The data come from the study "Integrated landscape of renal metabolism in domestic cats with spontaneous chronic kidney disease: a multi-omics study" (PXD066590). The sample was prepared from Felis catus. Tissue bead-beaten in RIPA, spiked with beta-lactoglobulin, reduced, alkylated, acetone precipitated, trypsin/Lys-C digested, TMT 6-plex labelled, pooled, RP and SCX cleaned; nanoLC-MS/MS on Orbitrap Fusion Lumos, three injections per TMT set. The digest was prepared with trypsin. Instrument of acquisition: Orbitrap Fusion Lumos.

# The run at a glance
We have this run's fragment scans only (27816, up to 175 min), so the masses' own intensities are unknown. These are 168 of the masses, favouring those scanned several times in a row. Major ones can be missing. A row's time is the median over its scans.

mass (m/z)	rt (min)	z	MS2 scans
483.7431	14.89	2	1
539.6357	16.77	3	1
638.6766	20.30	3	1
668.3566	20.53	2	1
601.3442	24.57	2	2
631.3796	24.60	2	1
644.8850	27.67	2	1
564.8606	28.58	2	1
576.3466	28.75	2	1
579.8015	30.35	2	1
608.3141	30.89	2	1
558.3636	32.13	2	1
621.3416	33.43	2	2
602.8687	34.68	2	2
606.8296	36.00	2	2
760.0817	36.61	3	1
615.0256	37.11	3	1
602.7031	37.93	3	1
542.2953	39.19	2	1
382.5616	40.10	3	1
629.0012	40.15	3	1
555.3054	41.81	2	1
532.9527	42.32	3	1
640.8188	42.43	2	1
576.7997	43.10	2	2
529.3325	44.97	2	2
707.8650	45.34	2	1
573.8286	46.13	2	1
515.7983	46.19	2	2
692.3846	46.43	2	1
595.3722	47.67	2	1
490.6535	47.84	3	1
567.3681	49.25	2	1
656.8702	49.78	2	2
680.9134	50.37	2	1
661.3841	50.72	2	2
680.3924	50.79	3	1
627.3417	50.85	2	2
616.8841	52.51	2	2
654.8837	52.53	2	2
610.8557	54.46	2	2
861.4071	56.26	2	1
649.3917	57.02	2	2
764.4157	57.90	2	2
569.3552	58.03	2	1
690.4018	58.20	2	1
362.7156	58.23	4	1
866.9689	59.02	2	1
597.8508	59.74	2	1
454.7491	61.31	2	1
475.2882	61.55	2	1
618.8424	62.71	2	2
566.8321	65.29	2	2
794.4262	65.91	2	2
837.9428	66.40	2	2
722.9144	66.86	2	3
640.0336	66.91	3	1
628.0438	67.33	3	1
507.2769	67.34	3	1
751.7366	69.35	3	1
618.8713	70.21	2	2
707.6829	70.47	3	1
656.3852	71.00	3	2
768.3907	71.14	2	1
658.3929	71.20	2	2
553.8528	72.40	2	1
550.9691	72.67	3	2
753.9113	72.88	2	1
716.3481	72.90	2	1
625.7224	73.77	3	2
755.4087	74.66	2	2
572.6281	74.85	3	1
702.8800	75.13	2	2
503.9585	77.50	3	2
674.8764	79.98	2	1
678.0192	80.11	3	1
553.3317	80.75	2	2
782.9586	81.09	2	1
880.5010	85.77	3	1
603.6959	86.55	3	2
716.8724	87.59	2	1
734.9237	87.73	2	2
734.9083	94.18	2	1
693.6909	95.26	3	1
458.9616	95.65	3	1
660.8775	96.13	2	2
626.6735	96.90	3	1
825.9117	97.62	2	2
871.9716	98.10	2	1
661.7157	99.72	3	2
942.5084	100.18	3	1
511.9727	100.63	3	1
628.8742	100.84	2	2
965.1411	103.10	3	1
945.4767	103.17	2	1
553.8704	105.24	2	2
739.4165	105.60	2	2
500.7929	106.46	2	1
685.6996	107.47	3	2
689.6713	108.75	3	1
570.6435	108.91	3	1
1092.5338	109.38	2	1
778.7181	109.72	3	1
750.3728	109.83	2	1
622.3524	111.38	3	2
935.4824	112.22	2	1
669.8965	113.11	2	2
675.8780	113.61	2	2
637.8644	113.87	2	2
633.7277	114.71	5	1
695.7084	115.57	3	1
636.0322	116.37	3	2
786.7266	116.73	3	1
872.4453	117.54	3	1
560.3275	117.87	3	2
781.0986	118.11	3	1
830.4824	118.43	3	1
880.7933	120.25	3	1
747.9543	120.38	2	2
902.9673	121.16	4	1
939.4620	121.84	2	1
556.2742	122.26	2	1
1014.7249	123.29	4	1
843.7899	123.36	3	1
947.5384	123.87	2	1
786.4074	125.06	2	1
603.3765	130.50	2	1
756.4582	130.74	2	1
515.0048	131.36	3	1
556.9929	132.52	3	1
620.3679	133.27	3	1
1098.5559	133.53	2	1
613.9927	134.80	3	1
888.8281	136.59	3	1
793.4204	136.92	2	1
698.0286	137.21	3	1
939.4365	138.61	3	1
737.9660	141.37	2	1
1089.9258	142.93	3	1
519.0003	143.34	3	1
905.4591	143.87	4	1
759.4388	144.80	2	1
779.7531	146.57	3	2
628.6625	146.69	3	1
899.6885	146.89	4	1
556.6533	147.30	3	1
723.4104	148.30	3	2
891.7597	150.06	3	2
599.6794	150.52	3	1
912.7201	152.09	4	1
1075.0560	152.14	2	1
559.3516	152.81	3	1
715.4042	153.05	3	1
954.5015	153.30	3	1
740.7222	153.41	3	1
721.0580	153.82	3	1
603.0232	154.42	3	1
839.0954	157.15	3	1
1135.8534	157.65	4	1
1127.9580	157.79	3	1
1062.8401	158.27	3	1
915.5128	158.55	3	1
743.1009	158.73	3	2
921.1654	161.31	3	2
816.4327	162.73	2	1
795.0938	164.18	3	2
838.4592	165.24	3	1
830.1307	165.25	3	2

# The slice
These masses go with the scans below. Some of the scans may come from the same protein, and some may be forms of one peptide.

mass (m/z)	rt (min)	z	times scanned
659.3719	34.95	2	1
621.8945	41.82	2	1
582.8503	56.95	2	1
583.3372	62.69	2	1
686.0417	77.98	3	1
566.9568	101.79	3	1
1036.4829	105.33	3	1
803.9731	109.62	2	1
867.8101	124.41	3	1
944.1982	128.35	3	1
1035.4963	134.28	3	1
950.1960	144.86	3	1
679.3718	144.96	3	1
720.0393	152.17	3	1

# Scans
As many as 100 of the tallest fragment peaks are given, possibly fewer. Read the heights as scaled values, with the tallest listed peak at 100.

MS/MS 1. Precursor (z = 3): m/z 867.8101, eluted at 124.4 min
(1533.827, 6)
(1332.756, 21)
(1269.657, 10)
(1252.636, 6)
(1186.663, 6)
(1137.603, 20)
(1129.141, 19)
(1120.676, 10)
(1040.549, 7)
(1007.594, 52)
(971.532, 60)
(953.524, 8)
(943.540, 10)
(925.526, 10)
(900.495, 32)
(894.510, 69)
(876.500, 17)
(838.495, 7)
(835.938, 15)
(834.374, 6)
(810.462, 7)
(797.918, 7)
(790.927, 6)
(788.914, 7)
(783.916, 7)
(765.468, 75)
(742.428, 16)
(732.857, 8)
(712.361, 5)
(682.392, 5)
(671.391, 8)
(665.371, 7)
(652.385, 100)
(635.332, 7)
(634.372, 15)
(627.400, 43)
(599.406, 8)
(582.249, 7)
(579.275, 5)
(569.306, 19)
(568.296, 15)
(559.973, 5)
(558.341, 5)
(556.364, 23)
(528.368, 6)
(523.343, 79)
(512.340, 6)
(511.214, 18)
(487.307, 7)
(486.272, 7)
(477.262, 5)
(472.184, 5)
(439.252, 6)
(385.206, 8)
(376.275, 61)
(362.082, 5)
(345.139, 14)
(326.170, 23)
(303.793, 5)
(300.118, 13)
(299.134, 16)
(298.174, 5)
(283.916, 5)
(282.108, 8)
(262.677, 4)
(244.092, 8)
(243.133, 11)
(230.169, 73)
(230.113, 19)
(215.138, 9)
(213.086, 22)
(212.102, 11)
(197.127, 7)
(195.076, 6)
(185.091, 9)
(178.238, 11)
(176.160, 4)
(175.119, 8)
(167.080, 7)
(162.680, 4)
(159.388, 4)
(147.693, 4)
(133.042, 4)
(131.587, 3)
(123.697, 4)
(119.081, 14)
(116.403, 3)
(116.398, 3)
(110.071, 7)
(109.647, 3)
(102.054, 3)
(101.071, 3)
Marked peaks:
* 376.275 = y1
* 523.343 = y2
* 652.385 = y3
* 765.468 = y4
* 894.510 = y5
* 1007.594 = y6
* 1120.676 = y7
* 1332.756 = y9
* 1533.827 = y11
* 1129.141 = y16^2+
* 1186.663 = y17^2+
* 230.113 = b2
* 345.139 = b3
* 900.495 = b6
* 971.532 = b7
* 486.272 = b7^2+
* 1269.657 = b10
* 635.332 = b10^2+
* 797.918 = b13^2+
* 634.372 = y3-H2O
* 876.500 = y5-H2O
* 212.102 = b2-H2O
* 213.086 = b2-NH3
* 953.524 = b7-H2O
* 477.262 = b7-H2O^2+
* 1252.636 = b10-NH3
* 732.857 = b12-NH3^2+
* 788.914 = b13-H2O^2+
* 943.540 = a7
* 167.080 = internal SP-H2O
* 185.091 = internal SP
* 215.138 = internal LE-CO
* 243.133 = internal LE
* 244.092 = internal QD
* 282.108 = internal SPD-H2O
* 299.134 = internal PNS
* 300.118 = internal SPD
* 326.170 = internal PDI
* 439.252 = internal PDIL
* 511.214 = internal PNSPD
* 556.364 = internal PTK[+229.1629]
* 568.296 = internal PDILE
* 627.400 = internal PTK[+229.1629]A
* 671.391 = internal DPTK[+229.1629]
* 838.495 = internal PTK[+229.1629]APN
* 101.071 = immonium Q
* 102.054 = immonium E
* 230.169 = tag ion
Sequence: TQDPTK[+229.1629]APNSPDILEIEFK[+229.1629], very strong
From: argininosuccinate synthase (ASS1, A0ABI7Y4R5)

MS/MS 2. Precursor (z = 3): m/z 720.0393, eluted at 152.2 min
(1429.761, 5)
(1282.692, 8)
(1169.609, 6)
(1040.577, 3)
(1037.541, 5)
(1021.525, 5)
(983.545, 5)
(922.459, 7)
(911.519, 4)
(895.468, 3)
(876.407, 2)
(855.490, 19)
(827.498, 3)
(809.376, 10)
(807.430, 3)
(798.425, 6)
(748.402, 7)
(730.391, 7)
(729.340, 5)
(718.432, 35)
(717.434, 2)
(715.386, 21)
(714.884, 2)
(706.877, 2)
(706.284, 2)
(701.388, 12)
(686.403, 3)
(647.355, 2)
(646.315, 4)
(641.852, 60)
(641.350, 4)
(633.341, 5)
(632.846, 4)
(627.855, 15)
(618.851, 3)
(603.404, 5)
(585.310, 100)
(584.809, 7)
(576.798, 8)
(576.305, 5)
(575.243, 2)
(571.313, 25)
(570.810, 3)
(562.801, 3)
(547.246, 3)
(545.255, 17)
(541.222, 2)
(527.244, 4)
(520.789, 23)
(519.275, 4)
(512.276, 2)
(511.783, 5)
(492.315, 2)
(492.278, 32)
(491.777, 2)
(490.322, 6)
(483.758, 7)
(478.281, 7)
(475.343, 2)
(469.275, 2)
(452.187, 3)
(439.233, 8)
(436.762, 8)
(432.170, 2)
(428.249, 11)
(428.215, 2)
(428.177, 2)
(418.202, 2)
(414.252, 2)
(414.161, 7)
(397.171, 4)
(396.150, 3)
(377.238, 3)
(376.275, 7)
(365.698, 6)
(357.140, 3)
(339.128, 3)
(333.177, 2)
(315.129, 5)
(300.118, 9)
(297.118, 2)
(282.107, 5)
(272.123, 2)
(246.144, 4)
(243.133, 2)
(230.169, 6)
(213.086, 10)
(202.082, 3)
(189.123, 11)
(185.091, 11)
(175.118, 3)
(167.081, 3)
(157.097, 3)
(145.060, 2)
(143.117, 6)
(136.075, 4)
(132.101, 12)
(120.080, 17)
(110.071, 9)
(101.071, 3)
Marked peaks:
* 132.101 = y1
* 189.123 = y2
* 246.144 = y3
* 333.177 = y4
* 545.255 = y6
* 729.340 = y8
* 876.407 = y9
* 377.238 = b1
* 490.322 = b2
* 603.404 = b3
* 718.432 = b4
* 855.490 = b5
* 428.249 = b5^2+
* 983.545 = b6
* 492.278 = b6^2+
* 1040.577 = b7
* 520.789 = b7^2+
* 1169.609 = b8
* 585.310 = b8^2+
* 1282.692 = b9
* 641.852 = b9^2+
* 1429.761 = b10
* 715.386 = b10^2+
* 807.430 = b12^2+
* 527.244 = y6-H2O
* 511.783 = b7-H2O^2+
* 512.276 = b7-NH3^2+
* 576.305 = b8-H2O^2+
* 576.798 = b8-NH3^2+
* 632.846 = b9-H2O^2+
* 633.341 = b9-NH3^2+
* 706.877 = b10-NH3^2+
* 798.425 = b12-H2O^2+
* 827.498 = a5
* 145.060 = internal SG
* 157.097 = internal PS-CO
* 167.081 = internal PS-H2O
* 185.091 = internal PS
* 202.082 = internal SGG
* 213.086 = internal PD
* 243.133 = internal EL
* 282.107 = internal SPD-H2O
* 297.118 = internal QGE-H2O
* 300.118 = internal SPD
* 315.129 = internal QGE
* 357.140 = internal PDSG
* 397.171 = internal PSPD
* 414.161 = internal PDSGG
* 428.215 = internal QGEL
* 452.187 = internal HQGE
* 541.222 = internal PSPDSG
* 101.071 = immonium Q
* 110.071 = immonium H
* 120.080 = immonium F
* 230.169 = tag ion
Sequence: [+229.1629]-FLLDHQGELFPSPDSGGL, very strong
From: Rho GTPase activating protein 1 (ARHGAP1, A0ABI7XR39)

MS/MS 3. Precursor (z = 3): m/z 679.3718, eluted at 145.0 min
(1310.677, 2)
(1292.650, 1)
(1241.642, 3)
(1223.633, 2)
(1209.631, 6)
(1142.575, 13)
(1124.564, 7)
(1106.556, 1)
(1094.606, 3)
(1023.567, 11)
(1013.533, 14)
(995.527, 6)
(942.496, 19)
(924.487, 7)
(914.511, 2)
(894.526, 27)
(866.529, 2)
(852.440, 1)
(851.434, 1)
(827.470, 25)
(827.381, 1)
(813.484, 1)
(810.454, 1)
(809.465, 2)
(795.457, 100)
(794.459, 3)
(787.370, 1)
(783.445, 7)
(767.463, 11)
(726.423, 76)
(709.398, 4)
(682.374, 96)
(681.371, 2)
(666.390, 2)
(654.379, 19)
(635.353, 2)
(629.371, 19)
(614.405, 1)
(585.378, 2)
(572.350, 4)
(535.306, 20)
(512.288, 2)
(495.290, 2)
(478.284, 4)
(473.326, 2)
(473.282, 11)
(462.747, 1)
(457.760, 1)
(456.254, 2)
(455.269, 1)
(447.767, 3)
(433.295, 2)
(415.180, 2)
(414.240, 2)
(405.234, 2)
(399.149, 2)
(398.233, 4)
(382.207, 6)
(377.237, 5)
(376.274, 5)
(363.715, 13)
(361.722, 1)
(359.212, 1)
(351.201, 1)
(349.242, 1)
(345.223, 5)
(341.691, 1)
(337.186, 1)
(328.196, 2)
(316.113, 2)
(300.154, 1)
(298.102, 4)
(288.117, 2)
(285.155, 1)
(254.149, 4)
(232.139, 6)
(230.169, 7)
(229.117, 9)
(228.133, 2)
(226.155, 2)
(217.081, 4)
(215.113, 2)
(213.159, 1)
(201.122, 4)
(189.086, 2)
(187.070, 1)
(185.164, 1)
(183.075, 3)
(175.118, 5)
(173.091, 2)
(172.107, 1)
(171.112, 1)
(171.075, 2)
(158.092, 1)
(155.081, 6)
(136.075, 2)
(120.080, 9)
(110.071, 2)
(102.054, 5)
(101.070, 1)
Marked peaks: no assignments
Sequence: unassigned

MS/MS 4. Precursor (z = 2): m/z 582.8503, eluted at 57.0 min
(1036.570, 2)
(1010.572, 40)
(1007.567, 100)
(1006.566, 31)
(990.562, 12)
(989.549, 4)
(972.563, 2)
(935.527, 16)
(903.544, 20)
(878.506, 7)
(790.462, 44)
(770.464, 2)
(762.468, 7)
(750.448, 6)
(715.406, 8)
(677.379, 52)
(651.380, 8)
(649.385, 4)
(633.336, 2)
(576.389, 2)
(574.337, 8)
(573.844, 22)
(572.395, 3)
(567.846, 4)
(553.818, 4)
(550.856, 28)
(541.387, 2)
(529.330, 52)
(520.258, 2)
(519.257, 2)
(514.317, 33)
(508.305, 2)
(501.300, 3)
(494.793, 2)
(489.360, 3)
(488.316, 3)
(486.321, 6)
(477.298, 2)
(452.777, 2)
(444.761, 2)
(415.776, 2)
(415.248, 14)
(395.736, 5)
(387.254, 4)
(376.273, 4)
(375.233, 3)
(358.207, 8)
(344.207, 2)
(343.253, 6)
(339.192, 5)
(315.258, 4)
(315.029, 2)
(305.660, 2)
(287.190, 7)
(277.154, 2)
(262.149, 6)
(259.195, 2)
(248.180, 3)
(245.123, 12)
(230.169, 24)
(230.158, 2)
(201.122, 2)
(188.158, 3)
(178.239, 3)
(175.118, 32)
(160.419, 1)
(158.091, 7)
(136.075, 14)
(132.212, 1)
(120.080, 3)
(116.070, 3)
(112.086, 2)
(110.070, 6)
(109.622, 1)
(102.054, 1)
Marked peaks:
* 175.118 = y1
* 262.149 = y2
* 375.233 = y3
* 488.316 = y4
* 651.380 = y5
* 750.448 = y6
* 878.506 = y7
* 287.190 = b1
* 415.248 = b2
* 514.317 = b3
* 677.379 = b4
* 790.462 = b5
* 903.544 = b6
* 158.091 = y1-NH3
* 245.123 = y2-NH3
* 358.207 = y3-NH3
* 972.563 = b7-H2O
* 259.195 = a1
* 387.254 = a2
* 486.321 = a3
* 649.385 = a4
* 762.468 = a5
* 573.844 = p-H2O^2+
* 574.337 = p-NH3^2+
* 201.122 = internal LS
* 277.154 = internal YI
* 112.086 = immonium R-NH3
* 136.075 = immonium Y
* 230.169 = tag ion
Sequence: [+229.1629]-GQVYILSR, very strong
From: argininosuccinate synthase (ASS1, A0ABI7Y4R5)

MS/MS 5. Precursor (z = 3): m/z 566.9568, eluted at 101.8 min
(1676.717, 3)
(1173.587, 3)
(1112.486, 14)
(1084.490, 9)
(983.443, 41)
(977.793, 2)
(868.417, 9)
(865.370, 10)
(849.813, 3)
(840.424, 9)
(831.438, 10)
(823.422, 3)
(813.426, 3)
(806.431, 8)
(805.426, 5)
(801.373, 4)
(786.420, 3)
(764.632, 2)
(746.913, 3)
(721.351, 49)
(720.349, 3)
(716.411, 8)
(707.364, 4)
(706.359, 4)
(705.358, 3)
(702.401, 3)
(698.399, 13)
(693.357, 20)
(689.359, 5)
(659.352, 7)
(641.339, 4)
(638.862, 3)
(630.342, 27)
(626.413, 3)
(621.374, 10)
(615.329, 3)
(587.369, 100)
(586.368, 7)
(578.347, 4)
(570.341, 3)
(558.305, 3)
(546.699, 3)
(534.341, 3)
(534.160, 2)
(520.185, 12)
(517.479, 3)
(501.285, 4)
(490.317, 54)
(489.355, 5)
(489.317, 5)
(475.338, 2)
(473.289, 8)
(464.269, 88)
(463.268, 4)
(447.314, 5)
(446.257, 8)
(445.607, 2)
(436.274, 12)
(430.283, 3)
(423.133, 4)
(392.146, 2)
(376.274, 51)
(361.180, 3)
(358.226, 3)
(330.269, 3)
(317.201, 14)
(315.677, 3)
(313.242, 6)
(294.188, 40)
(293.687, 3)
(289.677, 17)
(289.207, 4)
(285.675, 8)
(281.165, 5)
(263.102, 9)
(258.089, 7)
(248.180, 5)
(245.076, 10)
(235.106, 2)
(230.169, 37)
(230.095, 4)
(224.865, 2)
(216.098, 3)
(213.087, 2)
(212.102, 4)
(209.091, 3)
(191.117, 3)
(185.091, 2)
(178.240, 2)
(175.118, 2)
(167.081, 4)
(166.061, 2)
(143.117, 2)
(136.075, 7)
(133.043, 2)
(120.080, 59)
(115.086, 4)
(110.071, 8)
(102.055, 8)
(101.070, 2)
Marked peaks:
* 376.274 = y1
* 490.317 = y2
* 587.369 = y3
* 294.188 = y3^2+
* 716.411 = y4
* 831.438 = y5
* 317.201 = b1
* 464.269 = b2
* 721.351 = b4
* 868.417 = b5
* 983.443 = b6
* 1112.486 = b7
* 473.289 = y2-NH3
* 570.341 = y3-NH3
* 285.675 = y3-NH3^2+
* 698.399 = y4-H2O
* 813.426 = y5-H2O
* 446.257 = b2-H2O
* 289.207 = a1
* 436.274 = a2
* 693.357 = a4
* 840.424 = a5
* 1084.490 = a7
* 212.102 = internal PN
* 230.095 = internal PC[+57.0215]-CO
* 235.106 = internal FD-CO
* 245.076 = internal DE
* 258.089 = internal PC[+57.0215]
* 263.102 = internal FD
* 392.146 = internal FDE
* 423.133 = internal C[+57.0215]FD
* 520.185 = internal PC[+57.0215]FD
* 102.055 = immonium E
* 120.080 = immonium F
* 133.043 = immonium C(cam)
* 230.169 = tag ion
Sequence: [+229.1629]-SFPC[+57.0215]FDEPNK[+229.1629], very strong
From: Aminopeptidase (ENPEP, A0ABI7YXB6)

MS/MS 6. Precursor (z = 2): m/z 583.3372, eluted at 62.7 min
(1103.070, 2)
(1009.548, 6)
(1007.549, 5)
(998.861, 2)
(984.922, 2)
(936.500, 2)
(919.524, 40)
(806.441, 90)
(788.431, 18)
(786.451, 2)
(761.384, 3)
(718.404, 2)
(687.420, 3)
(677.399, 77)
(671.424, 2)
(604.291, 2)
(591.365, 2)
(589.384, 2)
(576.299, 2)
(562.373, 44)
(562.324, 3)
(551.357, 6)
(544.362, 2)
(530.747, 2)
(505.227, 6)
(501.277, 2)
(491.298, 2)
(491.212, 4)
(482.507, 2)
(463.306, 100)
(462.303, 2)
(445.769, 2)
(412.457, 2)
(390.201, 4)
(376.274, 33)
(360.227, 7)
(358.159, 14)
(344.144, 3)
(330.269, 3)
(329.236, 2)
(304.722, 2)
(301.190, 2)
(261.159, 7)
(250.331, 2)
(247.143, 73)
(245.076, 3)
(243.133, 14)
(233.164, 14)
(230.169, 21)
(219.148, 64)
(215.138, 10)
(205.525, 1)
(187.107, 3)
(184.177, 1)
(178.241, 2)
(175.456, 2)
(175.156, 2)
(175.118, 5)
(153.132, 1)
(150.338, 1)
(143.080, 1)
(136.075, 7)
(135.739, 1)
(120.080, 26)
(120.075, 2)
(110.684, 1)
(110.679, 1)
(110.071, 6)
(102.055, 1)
Marked peaks:
* 376.274 = y1
* 463.306 = y2
* 562.373 = y3
* 677.399 = y4
* 806.441 = y5
* 919.524 = y6
* 247.143 = b2
* 360.227 = b3
* 604.291 = b5
* 544.362 = y3-H2O
* 788.431 = y5-H2O
* 219.148 = a2
* 576.299 = a5
* 187.107 = internal VS
* 215.138 = internal IE-CO
* 233.164 = internal FI-CO
* 243.133 = internal IE
* 245.076 = internal ED
* 261.159 = internal FI
* 344.144 = internal EDV
* 358.159 = internal IED
* 390.201 = internal FIE
* 505.227 = internal FIED
* 102.055 = immonium E
* 120.080 = immonium F
* 230.169 = tag ion
Sequence: VFIEDVSK[+229.1629], very strong
From: argininosuccinate synthase (ASS1, A0ABI7Y4R5)

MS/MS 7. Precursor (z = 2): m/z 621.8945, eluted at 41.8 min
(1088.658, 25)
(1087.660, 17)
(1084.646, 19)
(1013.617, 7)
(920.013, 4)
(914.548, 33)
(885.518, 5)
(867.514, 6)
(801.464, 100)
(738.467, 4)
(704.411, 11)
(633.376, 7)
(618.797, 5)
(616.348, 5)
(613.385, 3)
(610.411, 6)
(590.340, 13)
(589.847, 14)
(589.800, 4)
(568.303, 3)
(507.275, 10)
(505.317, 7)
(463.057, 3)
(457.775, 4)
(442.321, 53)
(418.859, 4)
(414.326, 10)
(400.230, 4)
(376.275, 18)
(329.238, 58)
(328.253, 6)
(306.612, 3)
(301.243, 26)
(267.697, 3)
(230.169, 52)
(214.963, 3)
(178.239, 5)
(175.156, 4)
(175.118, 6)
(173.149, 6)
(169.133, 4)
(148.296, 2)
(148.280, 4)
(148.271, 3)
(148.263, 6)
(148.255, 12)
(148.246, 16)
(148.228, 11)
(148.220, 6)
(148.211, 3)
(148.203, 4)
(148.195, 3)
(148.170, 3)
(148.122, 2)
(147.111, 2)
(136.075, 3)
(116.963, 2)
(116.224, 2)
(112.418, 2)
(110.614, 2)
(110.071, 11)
Marked peaks:
* 376.275 = y1
* 505.317 = y2
* 633.376 = y3
* 704.411 = y4
* 801.464 = y5
* 914.548 = y6
* 457.775 = y6^2+
* 329.238 = b1
* 442.321 = b2
* 610.411 = b4
* 738.467 = b5
* 867.514 = b6
* 616.348 = y3-NH3
* 301.243 = a1
* 414.326 = a2
* 613.385 = p-NH3^2+
* 230.169 = tag ion
Sequence: [+229.1629]-VLPAQEK[+229.1629], very strong
From: WH2 domain-containing protein (LMOD1, A0ABI7W838)

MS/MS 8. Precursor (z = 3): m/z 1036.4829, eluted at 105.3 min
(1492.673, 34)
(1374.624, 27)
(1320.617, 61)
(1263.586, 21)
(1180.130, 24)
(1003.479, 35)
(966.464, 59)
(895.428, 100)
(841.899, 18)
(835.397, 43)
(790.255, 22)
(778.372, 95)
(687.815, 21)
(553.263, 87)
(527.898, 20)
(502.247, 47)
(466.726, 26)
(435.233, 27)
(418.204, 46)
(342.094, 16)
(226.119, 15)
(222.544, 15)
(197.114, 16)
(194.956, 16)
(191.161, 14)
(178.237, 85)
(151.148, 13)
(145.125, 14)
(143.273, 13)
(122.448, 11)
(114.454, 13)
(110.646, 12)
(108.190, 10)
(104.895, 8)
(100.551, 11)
Marked peaks:
* 435.233 = y3
* 895.428 = y7
* 966.464 = y8
* 1263.586 = y11
* 1320.617 = y12
* 1492.673 = y14
* 553.263 = b2
* 778.372 = b4
* 835.397 = b5
* 1003.479 = b7
* 1374.624 = b12
* 418.204 = y3-NH3
* 226.119 = internal PQ
Sequence: [+229.1629]-YC[+57.0215]PQGPAADGGAVAAGDGPAEAPEYAPYR, strong
From: Calponin (CNN2, A0ABI8A900)

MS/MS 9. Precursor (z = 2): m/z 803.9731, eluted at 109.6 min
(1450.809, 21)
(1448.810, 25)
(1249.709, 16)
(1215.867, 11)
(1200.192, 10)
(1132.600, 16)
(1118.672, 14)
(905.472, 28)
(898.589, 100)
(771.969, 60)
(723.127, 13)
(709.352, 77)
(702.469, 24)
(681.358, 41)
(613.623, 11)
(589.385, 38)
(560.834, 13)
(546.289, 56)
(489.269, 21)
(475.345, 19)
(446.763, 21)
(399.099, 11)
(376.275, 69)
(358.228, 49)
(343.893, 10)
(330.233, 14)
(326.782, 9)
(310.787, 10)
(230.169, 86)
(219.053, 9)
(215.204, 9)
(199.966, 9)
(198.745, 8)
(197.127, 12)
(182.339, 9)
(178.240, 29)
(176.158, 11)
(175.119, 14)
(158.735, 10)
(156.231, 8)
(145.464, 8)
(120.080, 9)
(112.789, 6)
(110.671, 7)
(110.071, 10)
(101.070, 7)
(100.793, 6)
Marked peaks:
* 376.275 = y1
* 475.345 = y2
* 589.385 = y3
* 702.469 = y4
* 898.589 = y6
* 1118.672 = y8
* 1249.709 = y9
* 358.228 = b1
* 489.269 = b2
* 546.289 = b3
* 709.352 = b4
* 905.472 = b6
* 1132.600 = b8
* 330.233 = a1
* 681.358 = a4
* 197.127 = internal PV
* 101.070 = immonium Q
* 230.169 = tag ion
Sequence: [+229.1629]-QMGYPVLNVK[+229.1629], very strong
From: Aminopeptidase (ENPEP, A0ABI7YXB6)

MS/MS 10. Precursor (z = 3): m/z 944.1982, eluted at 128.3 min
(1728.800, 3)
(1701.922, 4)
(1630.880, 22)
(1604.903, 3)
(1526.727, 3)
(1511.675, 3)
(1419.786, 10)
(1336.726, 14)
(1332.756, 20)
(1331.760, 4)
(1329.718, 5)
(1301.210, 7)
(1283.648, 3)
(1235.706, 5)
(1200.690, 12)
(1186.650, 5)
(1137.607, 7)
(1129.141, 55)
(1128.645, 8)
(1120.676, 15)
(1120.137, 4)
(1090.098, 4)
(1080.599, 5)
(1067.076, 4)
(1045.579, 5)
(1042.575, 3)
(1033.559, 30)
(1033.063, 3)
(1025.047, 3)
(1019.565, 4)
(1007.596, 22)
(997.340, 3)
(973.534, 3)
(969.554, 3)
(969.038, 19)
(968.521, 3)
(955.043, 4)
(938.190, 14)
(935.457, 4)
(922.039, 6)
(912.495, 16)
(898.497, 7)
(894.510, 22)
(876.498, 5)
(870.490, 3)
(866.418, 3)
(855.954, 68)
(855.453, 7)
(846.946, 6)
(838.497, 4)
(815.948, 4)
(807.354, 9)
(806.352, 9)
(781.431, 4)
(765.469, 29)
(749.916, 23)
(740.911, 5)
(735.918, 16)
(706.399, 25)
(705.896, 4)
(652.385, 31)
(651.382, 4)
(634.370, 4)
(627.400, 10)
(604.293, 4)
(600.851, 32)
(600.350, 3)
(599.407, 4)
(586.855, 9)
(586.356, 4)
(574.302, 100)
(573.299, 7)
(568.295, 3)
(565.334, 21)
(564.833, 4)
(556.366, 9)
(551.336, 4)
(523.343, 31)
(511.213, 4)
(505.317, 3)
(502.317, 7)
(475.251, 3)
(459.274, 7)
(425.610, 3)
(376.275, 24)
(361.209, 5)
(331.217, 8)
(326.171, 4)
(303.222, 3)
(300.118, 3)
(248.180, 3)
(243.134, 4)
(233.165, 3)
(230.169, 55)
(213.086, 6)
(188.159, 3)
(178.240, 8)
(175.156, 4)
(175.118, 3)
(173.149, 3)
Against scan 1, the neutral mass is about 229.16 Da heavier. Recurring here: scan 1's y3, y4, y5, y6, y7, y9, y16^2+ and y17^2+. Moved by the same mass, divided by the ion's charge: that scan's b2 to 459.274, b3 to 574.302, b7 to 1200.690, b7^2+ to 600.851, b10^2+ to 749.916.
Marked peaks:
* 376.275 = y1
* 523.343 = y2
* 652.385 = y3
* 765.469 = y4
* 894.510 = y5
* 1007.596 = y6
* 1120.676 = y7
* 1235.706 = y8
* 1332.756 = y9
* 1419.786 = y10
* 1630.880 = y12
* 815.948 = y12^2+
* 1701.922 = y13
* 1129.141 = y16^2+
* 1186.650 = y17^2+
* 331.217 = b1
* 459.274 = b2
* 574.302 = b3
* 565.334 = b6^2+
* 1200.690 = b7
* 600.851 = b7^2+
* 706.399 = b9^2+
* 749.916 = b10^2+
* 855.954 = b12^2+
* 912.495 = b13^2+
* 969.038 = b14^2+
* 1033.559 = b15^2+
* 1090.098 = b16^2+
* 634.370 = y3-H2O
* 876.498 = y5-H2O
* 1120.137 = y16-H2O^2+
* 740.911 = b10-H2O^2+
* 846.946 = b12-H2O^2+
* 1025.047 = b15-NH3^2+
* 303.222 = a1
* 938.190 = p-H2O^3+
* 213.086 = internal DP
* 243.134 = internal LE
* 300.118 = internal SPD
* 326.171 = internal PDI
* 511.213 = internal PNSPD
* 556.366 = internal PTK[+229.1629]
* 568.295 = internal PDILE
* 627.400 = internal PTK[+229.1629]A
* 838.497 = internal PTK[+229.1629]APN
* 230.169 = tag ion
Sequence: [+229.1629]-TQDPTK[+229.1629]APNSPDILEIEFK[+229.1629], very strong
From: argininosuccinate synthase (ASS1, A0ABI7Y4R5)

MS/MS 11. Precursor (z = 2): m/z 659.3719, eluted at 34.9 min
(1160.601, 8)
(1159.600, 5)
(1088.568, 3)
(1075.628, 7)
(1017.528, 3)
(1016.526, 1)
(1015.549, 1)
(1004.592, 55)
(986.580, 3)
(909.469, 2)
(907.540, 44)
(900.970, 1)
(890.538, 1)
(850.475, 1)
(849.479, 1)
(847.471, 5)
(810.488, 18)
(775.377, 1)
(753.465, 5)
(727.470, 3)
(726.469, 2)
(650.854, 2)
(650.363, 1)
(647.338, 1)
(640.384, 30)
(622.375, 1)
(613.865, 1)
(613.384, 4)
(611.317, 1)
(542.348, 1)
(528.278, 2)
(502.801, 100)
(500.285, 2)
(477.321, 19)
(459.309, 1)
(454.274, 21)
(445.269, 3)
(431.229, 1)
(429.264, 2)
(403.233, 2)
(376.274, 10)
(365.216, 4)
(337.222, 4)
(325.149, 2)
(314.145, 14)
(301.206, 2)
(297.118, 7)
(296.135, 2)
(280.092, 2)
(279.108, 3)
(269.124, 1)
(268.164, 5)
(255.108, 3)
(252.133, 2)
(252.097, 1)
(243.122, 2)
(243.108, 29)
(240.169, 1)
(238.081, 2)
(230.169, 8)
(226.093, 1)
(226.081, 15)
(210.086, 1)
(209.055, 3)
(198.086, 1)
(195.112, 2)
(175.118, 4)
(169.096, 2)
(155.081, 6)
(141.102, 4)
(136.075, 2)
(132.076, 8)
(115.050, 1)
Marked peaks:
* 376.274 = y1
* 477.321 = y2
* 640.384 = y3
* 753.465 = y4
* 810.488 = y5
* 907.540 = y6
* 454.274 = y6^2+
* 1004.592 = y7
* 502.801 = y7^2+
* 1075.628 = y8
* 243.108 = b2
* 314.145 = b3
* 459.309 = y2-H2O
* 622.375 = y3-H2O
* 445.269 = y6-H2O^2+
* 986.580 = y7-H2O
* 226.081 = b2-NH3
* 296.135 = b3-H2O
* 297.118 = b3-NH3
* 650.363 = p-H2O^2+
* 650.854 = p-NH3^2+
* 141.102 = internal AP-CO
* 155.081 = internal PG
* 169.096 = internal AP
* 195.112 = internal PP
* 252.133 = internal PPG
* 268.164 = internal PGL
* 365.216 = internal PPGL
* 431.229 = internal PGLY
* 528.278 = internal PPGLY
* 136.075 = immonium Y
* 230.169 = tag ion
Sequence: NQAPPGLYTK[+229.1629], very strong
From: argininosuccinate synthase (ASS1, A0ABI7Y4R5)

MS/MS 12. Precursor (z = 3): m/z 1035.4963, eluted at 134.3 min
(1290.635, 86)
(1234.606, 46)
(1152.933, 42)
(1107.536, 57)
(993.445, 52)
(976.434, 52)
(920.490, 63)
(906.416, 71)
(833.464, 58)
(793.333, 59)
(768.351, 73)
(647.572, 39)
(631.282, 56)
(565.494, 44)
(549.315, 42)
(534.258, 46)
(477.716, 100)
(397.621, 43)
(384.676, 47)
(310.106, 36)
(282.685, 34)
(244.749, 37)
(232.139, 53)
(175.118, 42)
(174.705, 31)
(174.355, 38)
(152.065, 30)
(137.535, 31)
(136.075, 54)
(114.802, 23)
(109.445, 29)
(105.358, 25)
Marked peaks:
* 175.118 = y1
* 232.139 = y2
* 549.315 = y5
* 833.464 = y8
* 920.490 = y9
* 1290.635 = y13
* 793.333 = b5
* 906.416 = b6
* 993.445 = b7
* 1234.606 = b9
* 976.434 = b7-NH3
* 136.075 = immonium Y
Sequence: [+229.1629]-C[+57.0215]DNSSLSLQMGYTQGANQSGQVFGLGR, strong
From: Calponin (CNN2, A0ABI8A900)

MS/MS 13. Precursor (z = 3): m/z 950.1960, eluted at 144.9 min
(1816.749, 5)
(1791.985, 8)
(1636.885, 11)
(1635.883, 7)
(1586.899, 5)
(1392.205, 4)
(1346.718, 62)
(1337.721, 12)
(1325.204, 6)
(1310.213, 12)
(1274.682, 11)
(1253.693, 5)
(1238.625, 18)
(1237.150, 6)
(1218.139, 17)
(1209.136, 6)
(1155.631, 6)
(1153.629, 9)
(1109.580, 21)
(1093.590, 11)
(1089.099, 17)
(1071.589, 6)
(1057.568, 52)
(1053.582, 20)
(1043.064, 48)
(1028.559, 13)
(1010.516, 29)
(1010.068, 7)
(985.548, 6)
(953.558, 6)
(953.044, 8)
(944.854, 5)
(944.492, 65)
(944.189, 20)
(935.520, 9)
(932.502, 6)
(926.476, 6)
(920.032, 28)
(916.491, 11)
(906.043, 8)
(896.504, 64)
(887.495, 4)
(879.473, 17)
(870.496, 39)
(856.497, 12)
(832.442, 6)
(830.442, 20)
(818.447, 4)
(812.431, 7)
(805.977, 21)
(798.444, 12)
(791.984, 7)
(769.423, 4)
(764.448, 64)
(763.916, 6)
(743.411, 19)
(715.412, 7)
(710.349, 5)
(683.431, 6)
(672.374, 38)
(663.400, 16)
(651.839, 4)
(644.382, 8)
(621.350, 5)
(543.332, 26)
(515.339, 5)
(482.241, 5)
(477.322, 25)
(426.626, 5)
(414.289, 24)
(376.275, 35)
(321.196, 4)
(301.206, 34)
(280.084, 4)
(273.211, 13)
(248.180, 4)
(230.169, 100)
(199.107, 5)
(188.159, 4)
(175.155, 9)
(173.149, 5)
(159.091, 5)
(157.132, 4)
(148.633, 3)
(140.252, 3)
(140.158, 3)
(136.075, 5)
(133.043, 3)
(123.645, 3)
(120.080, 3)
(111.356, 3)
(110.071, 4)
Marked peaks:
* 376.275 = y1
* 477.322 = y2
* 663.400 = y3
* 764.448 = y4
* 879.473 = y5
* 1010.516 = y6
* 1109.580 = y7
* 1238.625 = y8
* 798.444 = y9^2+
* 1791.985 = y11
* 896.504 = y11^2+
* 953.044 = y12^2+
* 1010.068 = y13^2+
* 1053.582 = y14^2+
* 1089.099 = y15^2+
* 1153.629 = y16^2+
* 1218.139 = y17^2+
* 1274.682 = y18^2+
* 301.206 = b1
* 414.289 = b2
* 543.332 = b3
* 672.374 = b4
* 743.411 = b5
* 830.442 = b6
* 944.492 = b7
* 1057.568 = b8
* 1253.693 = b10
* 805.977 = b11^2+
* 870.496 = b12^2+
* 920.032 = b13^2+
* 985.548 = b14^2+
* 1043.064 = b15^2+
* 1093.590 = b16^2+
* 1237.150 = b18^2+
* 887.495 = y11-H2O^2+
* 1209.136 = y17-H2O^2+
* 812.431 = b6-H2O
* 926.476 = b7-H2O
* 273.211 = a1
* 515.339 = a3
* 644.382 = a4
* 715.412 = a5
* 916.491 = a7
* 944.189 = p-H2O^3+
* 159.091 = immonium W
* 230.169 = tag ion
Sequence: [+229.1629]-ALEEASNLPVK[+229.1629]EVMDTWTK[+229.1629], very strong
From: Aminopeptidase (ENPEP, A0ABI7YXB6)

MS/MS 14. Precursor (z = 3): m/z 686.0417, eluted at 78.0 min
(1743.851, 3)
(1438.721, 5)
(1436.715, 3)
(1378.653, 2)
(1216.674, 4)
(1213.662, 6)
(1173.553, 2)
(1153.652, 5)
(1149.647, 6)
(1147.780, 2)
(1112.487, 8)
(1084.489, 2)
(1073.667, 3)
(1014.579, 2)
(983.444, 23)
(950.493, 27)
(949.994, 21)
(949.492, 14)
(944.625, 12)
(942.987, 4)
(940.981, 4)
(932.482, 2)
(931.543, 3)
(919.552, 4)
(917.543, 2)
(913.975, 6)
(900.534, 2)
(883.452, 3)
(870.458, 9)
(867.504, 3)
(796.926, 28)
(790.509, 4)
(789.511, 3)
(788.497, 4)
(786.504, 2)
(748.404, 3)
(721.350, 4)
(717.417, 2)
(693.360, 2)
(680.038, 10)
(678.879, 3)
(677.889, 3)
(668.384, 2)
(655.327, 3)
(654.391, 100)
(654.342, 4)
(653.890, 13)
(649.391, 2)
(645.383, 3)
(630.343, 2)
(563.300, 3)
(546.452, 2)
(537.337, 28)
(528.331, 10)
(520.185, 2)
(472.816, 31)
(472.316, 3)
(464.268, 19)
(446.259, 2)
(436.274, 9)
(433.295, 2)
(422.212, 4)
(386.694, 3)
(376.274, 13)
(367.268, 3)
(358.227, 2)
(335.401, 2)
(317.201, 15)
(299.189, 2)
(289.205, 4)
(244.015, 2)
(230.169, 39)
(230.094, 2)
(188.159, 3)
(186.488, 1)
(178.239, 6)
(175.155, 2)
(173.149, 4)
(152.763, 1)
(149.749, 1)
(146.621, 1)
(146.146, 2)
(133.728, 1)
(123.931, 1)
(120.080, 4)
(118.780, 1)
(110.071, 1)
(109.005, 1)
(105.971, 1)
Compared with scan 5, this peptide measures about 357.25 Da heavier. Recurring here: that scan's b1, b2, b4, b6, b7 and y1. Shifted by that mass, divided by the ion's charge: that scan's y3 to 944.625 (y4 here), y3^2+ to 472.816 (y4^2+ here), y4 to 1073.667 (y5 here).
Marked peaks:
* 376.274 = y1
* 367.268 = y2^2+
* 944.625 = y4
* 472.816 = y4^2+
* 1073.667 = y5
* 537.337 = y5^2+
* 668.384 = y7^2+
* 748.404 = y8^2+
* 796.926 = y9^2+
* 870.458 = y10^2+
* 317.201 = b1
* 464.268 = b2
* 721.350 = b4
* 983.444 = b6
* 1112.487 = b7
* 528.331 = y5-H2O^2+
* 446.259 = b2-H2O
* 289.205 = a1
* 436.274 = a2
* 693.360 = a4
* 1084.489 = a7
* 680.038 = p-H2O^3+
* 520.185 = internal PC[+57.0215]FD
* 120.080 = immonium F
* 230.169 = tag ion
Sequence: [+229.1629]-SFPC[+57.0215]FDEPNK[+229.1629]K[+229.1629], very strong
From: Aminopeptidase (ENPEP, A0ABI7YXB6)

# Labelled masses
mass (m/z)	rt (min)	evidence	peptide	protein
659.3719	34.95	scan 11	NQAPPGLYTK[+229.1629]	ASS1
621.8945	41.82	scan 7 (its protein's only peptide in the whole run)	[+229.1629]-VLPAQEK[+229.1629]	LMOD1 (rests on one peptide)
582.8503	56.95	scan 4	[+229.1629]-GQVYILSR	ASS1
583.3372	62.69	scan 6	VFIEDVSK[+229.1629]	ASS1
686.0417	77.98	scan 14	[+229.1629]-SFPC[+57.0215]FDEPNK[+229.1629]K[+229.1629]	ENPEP
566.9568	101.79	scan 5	[+229.1629]-SFPC[+57.0215]FDEPNK[+229.1629]	ENPEP
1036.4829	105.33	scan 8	[+229.1629]-YC[+57.0215]PQGPAADGGAVAAGDGPAEAPEYAPYR	CNN2
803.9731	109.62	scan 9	[+229.1629]-QMGYPVLNVK[+229.1629]	ENPEP
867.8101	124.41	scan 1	TQDPTK[+229.1629]APNSPDILEIEFK[+229.1629]	ASS1
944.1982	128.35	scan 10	[+229.1629]-TQDPTK[+229.1629]APNSPDILEIEFK[+229.1629]	ASS1
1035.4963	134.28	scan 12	[+229.1629]-C[+57.0215]DNSSLSLQMGYTQGANQSGQVFGLGR	CNN2
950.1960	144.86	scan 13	[+229.1629]-ALEEASNLPVK[+229.1629]EVMDTWTK[+229.1629]	ENPEP
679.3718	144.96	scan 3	unknown	-
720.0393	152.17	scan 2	[+229.1629]-FLLDHQGELFPSPDSGGL	ARHGAP1

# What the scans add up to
- Scans 1, 4, 6, 10 and 11: 4 peptides of argininosuccinate synthase (ASS1, A0ABI7Y4R5). These scans cover residues 110-117, 251-279 and 407-414 of its 463 residues.
- Scans 5, 9, 13 and 14: 4 peptides of Aminopeptidase (ENPEP, A0ABI7YXB6). These scans cover residues 225-235 and 517-545 of its 952 residues.
- Scans 8 and 12: 2 peptides of Calponin (CNN2, A0ABI8A900). These scans cover residues 240-266 and 273-301 of its 307 residues.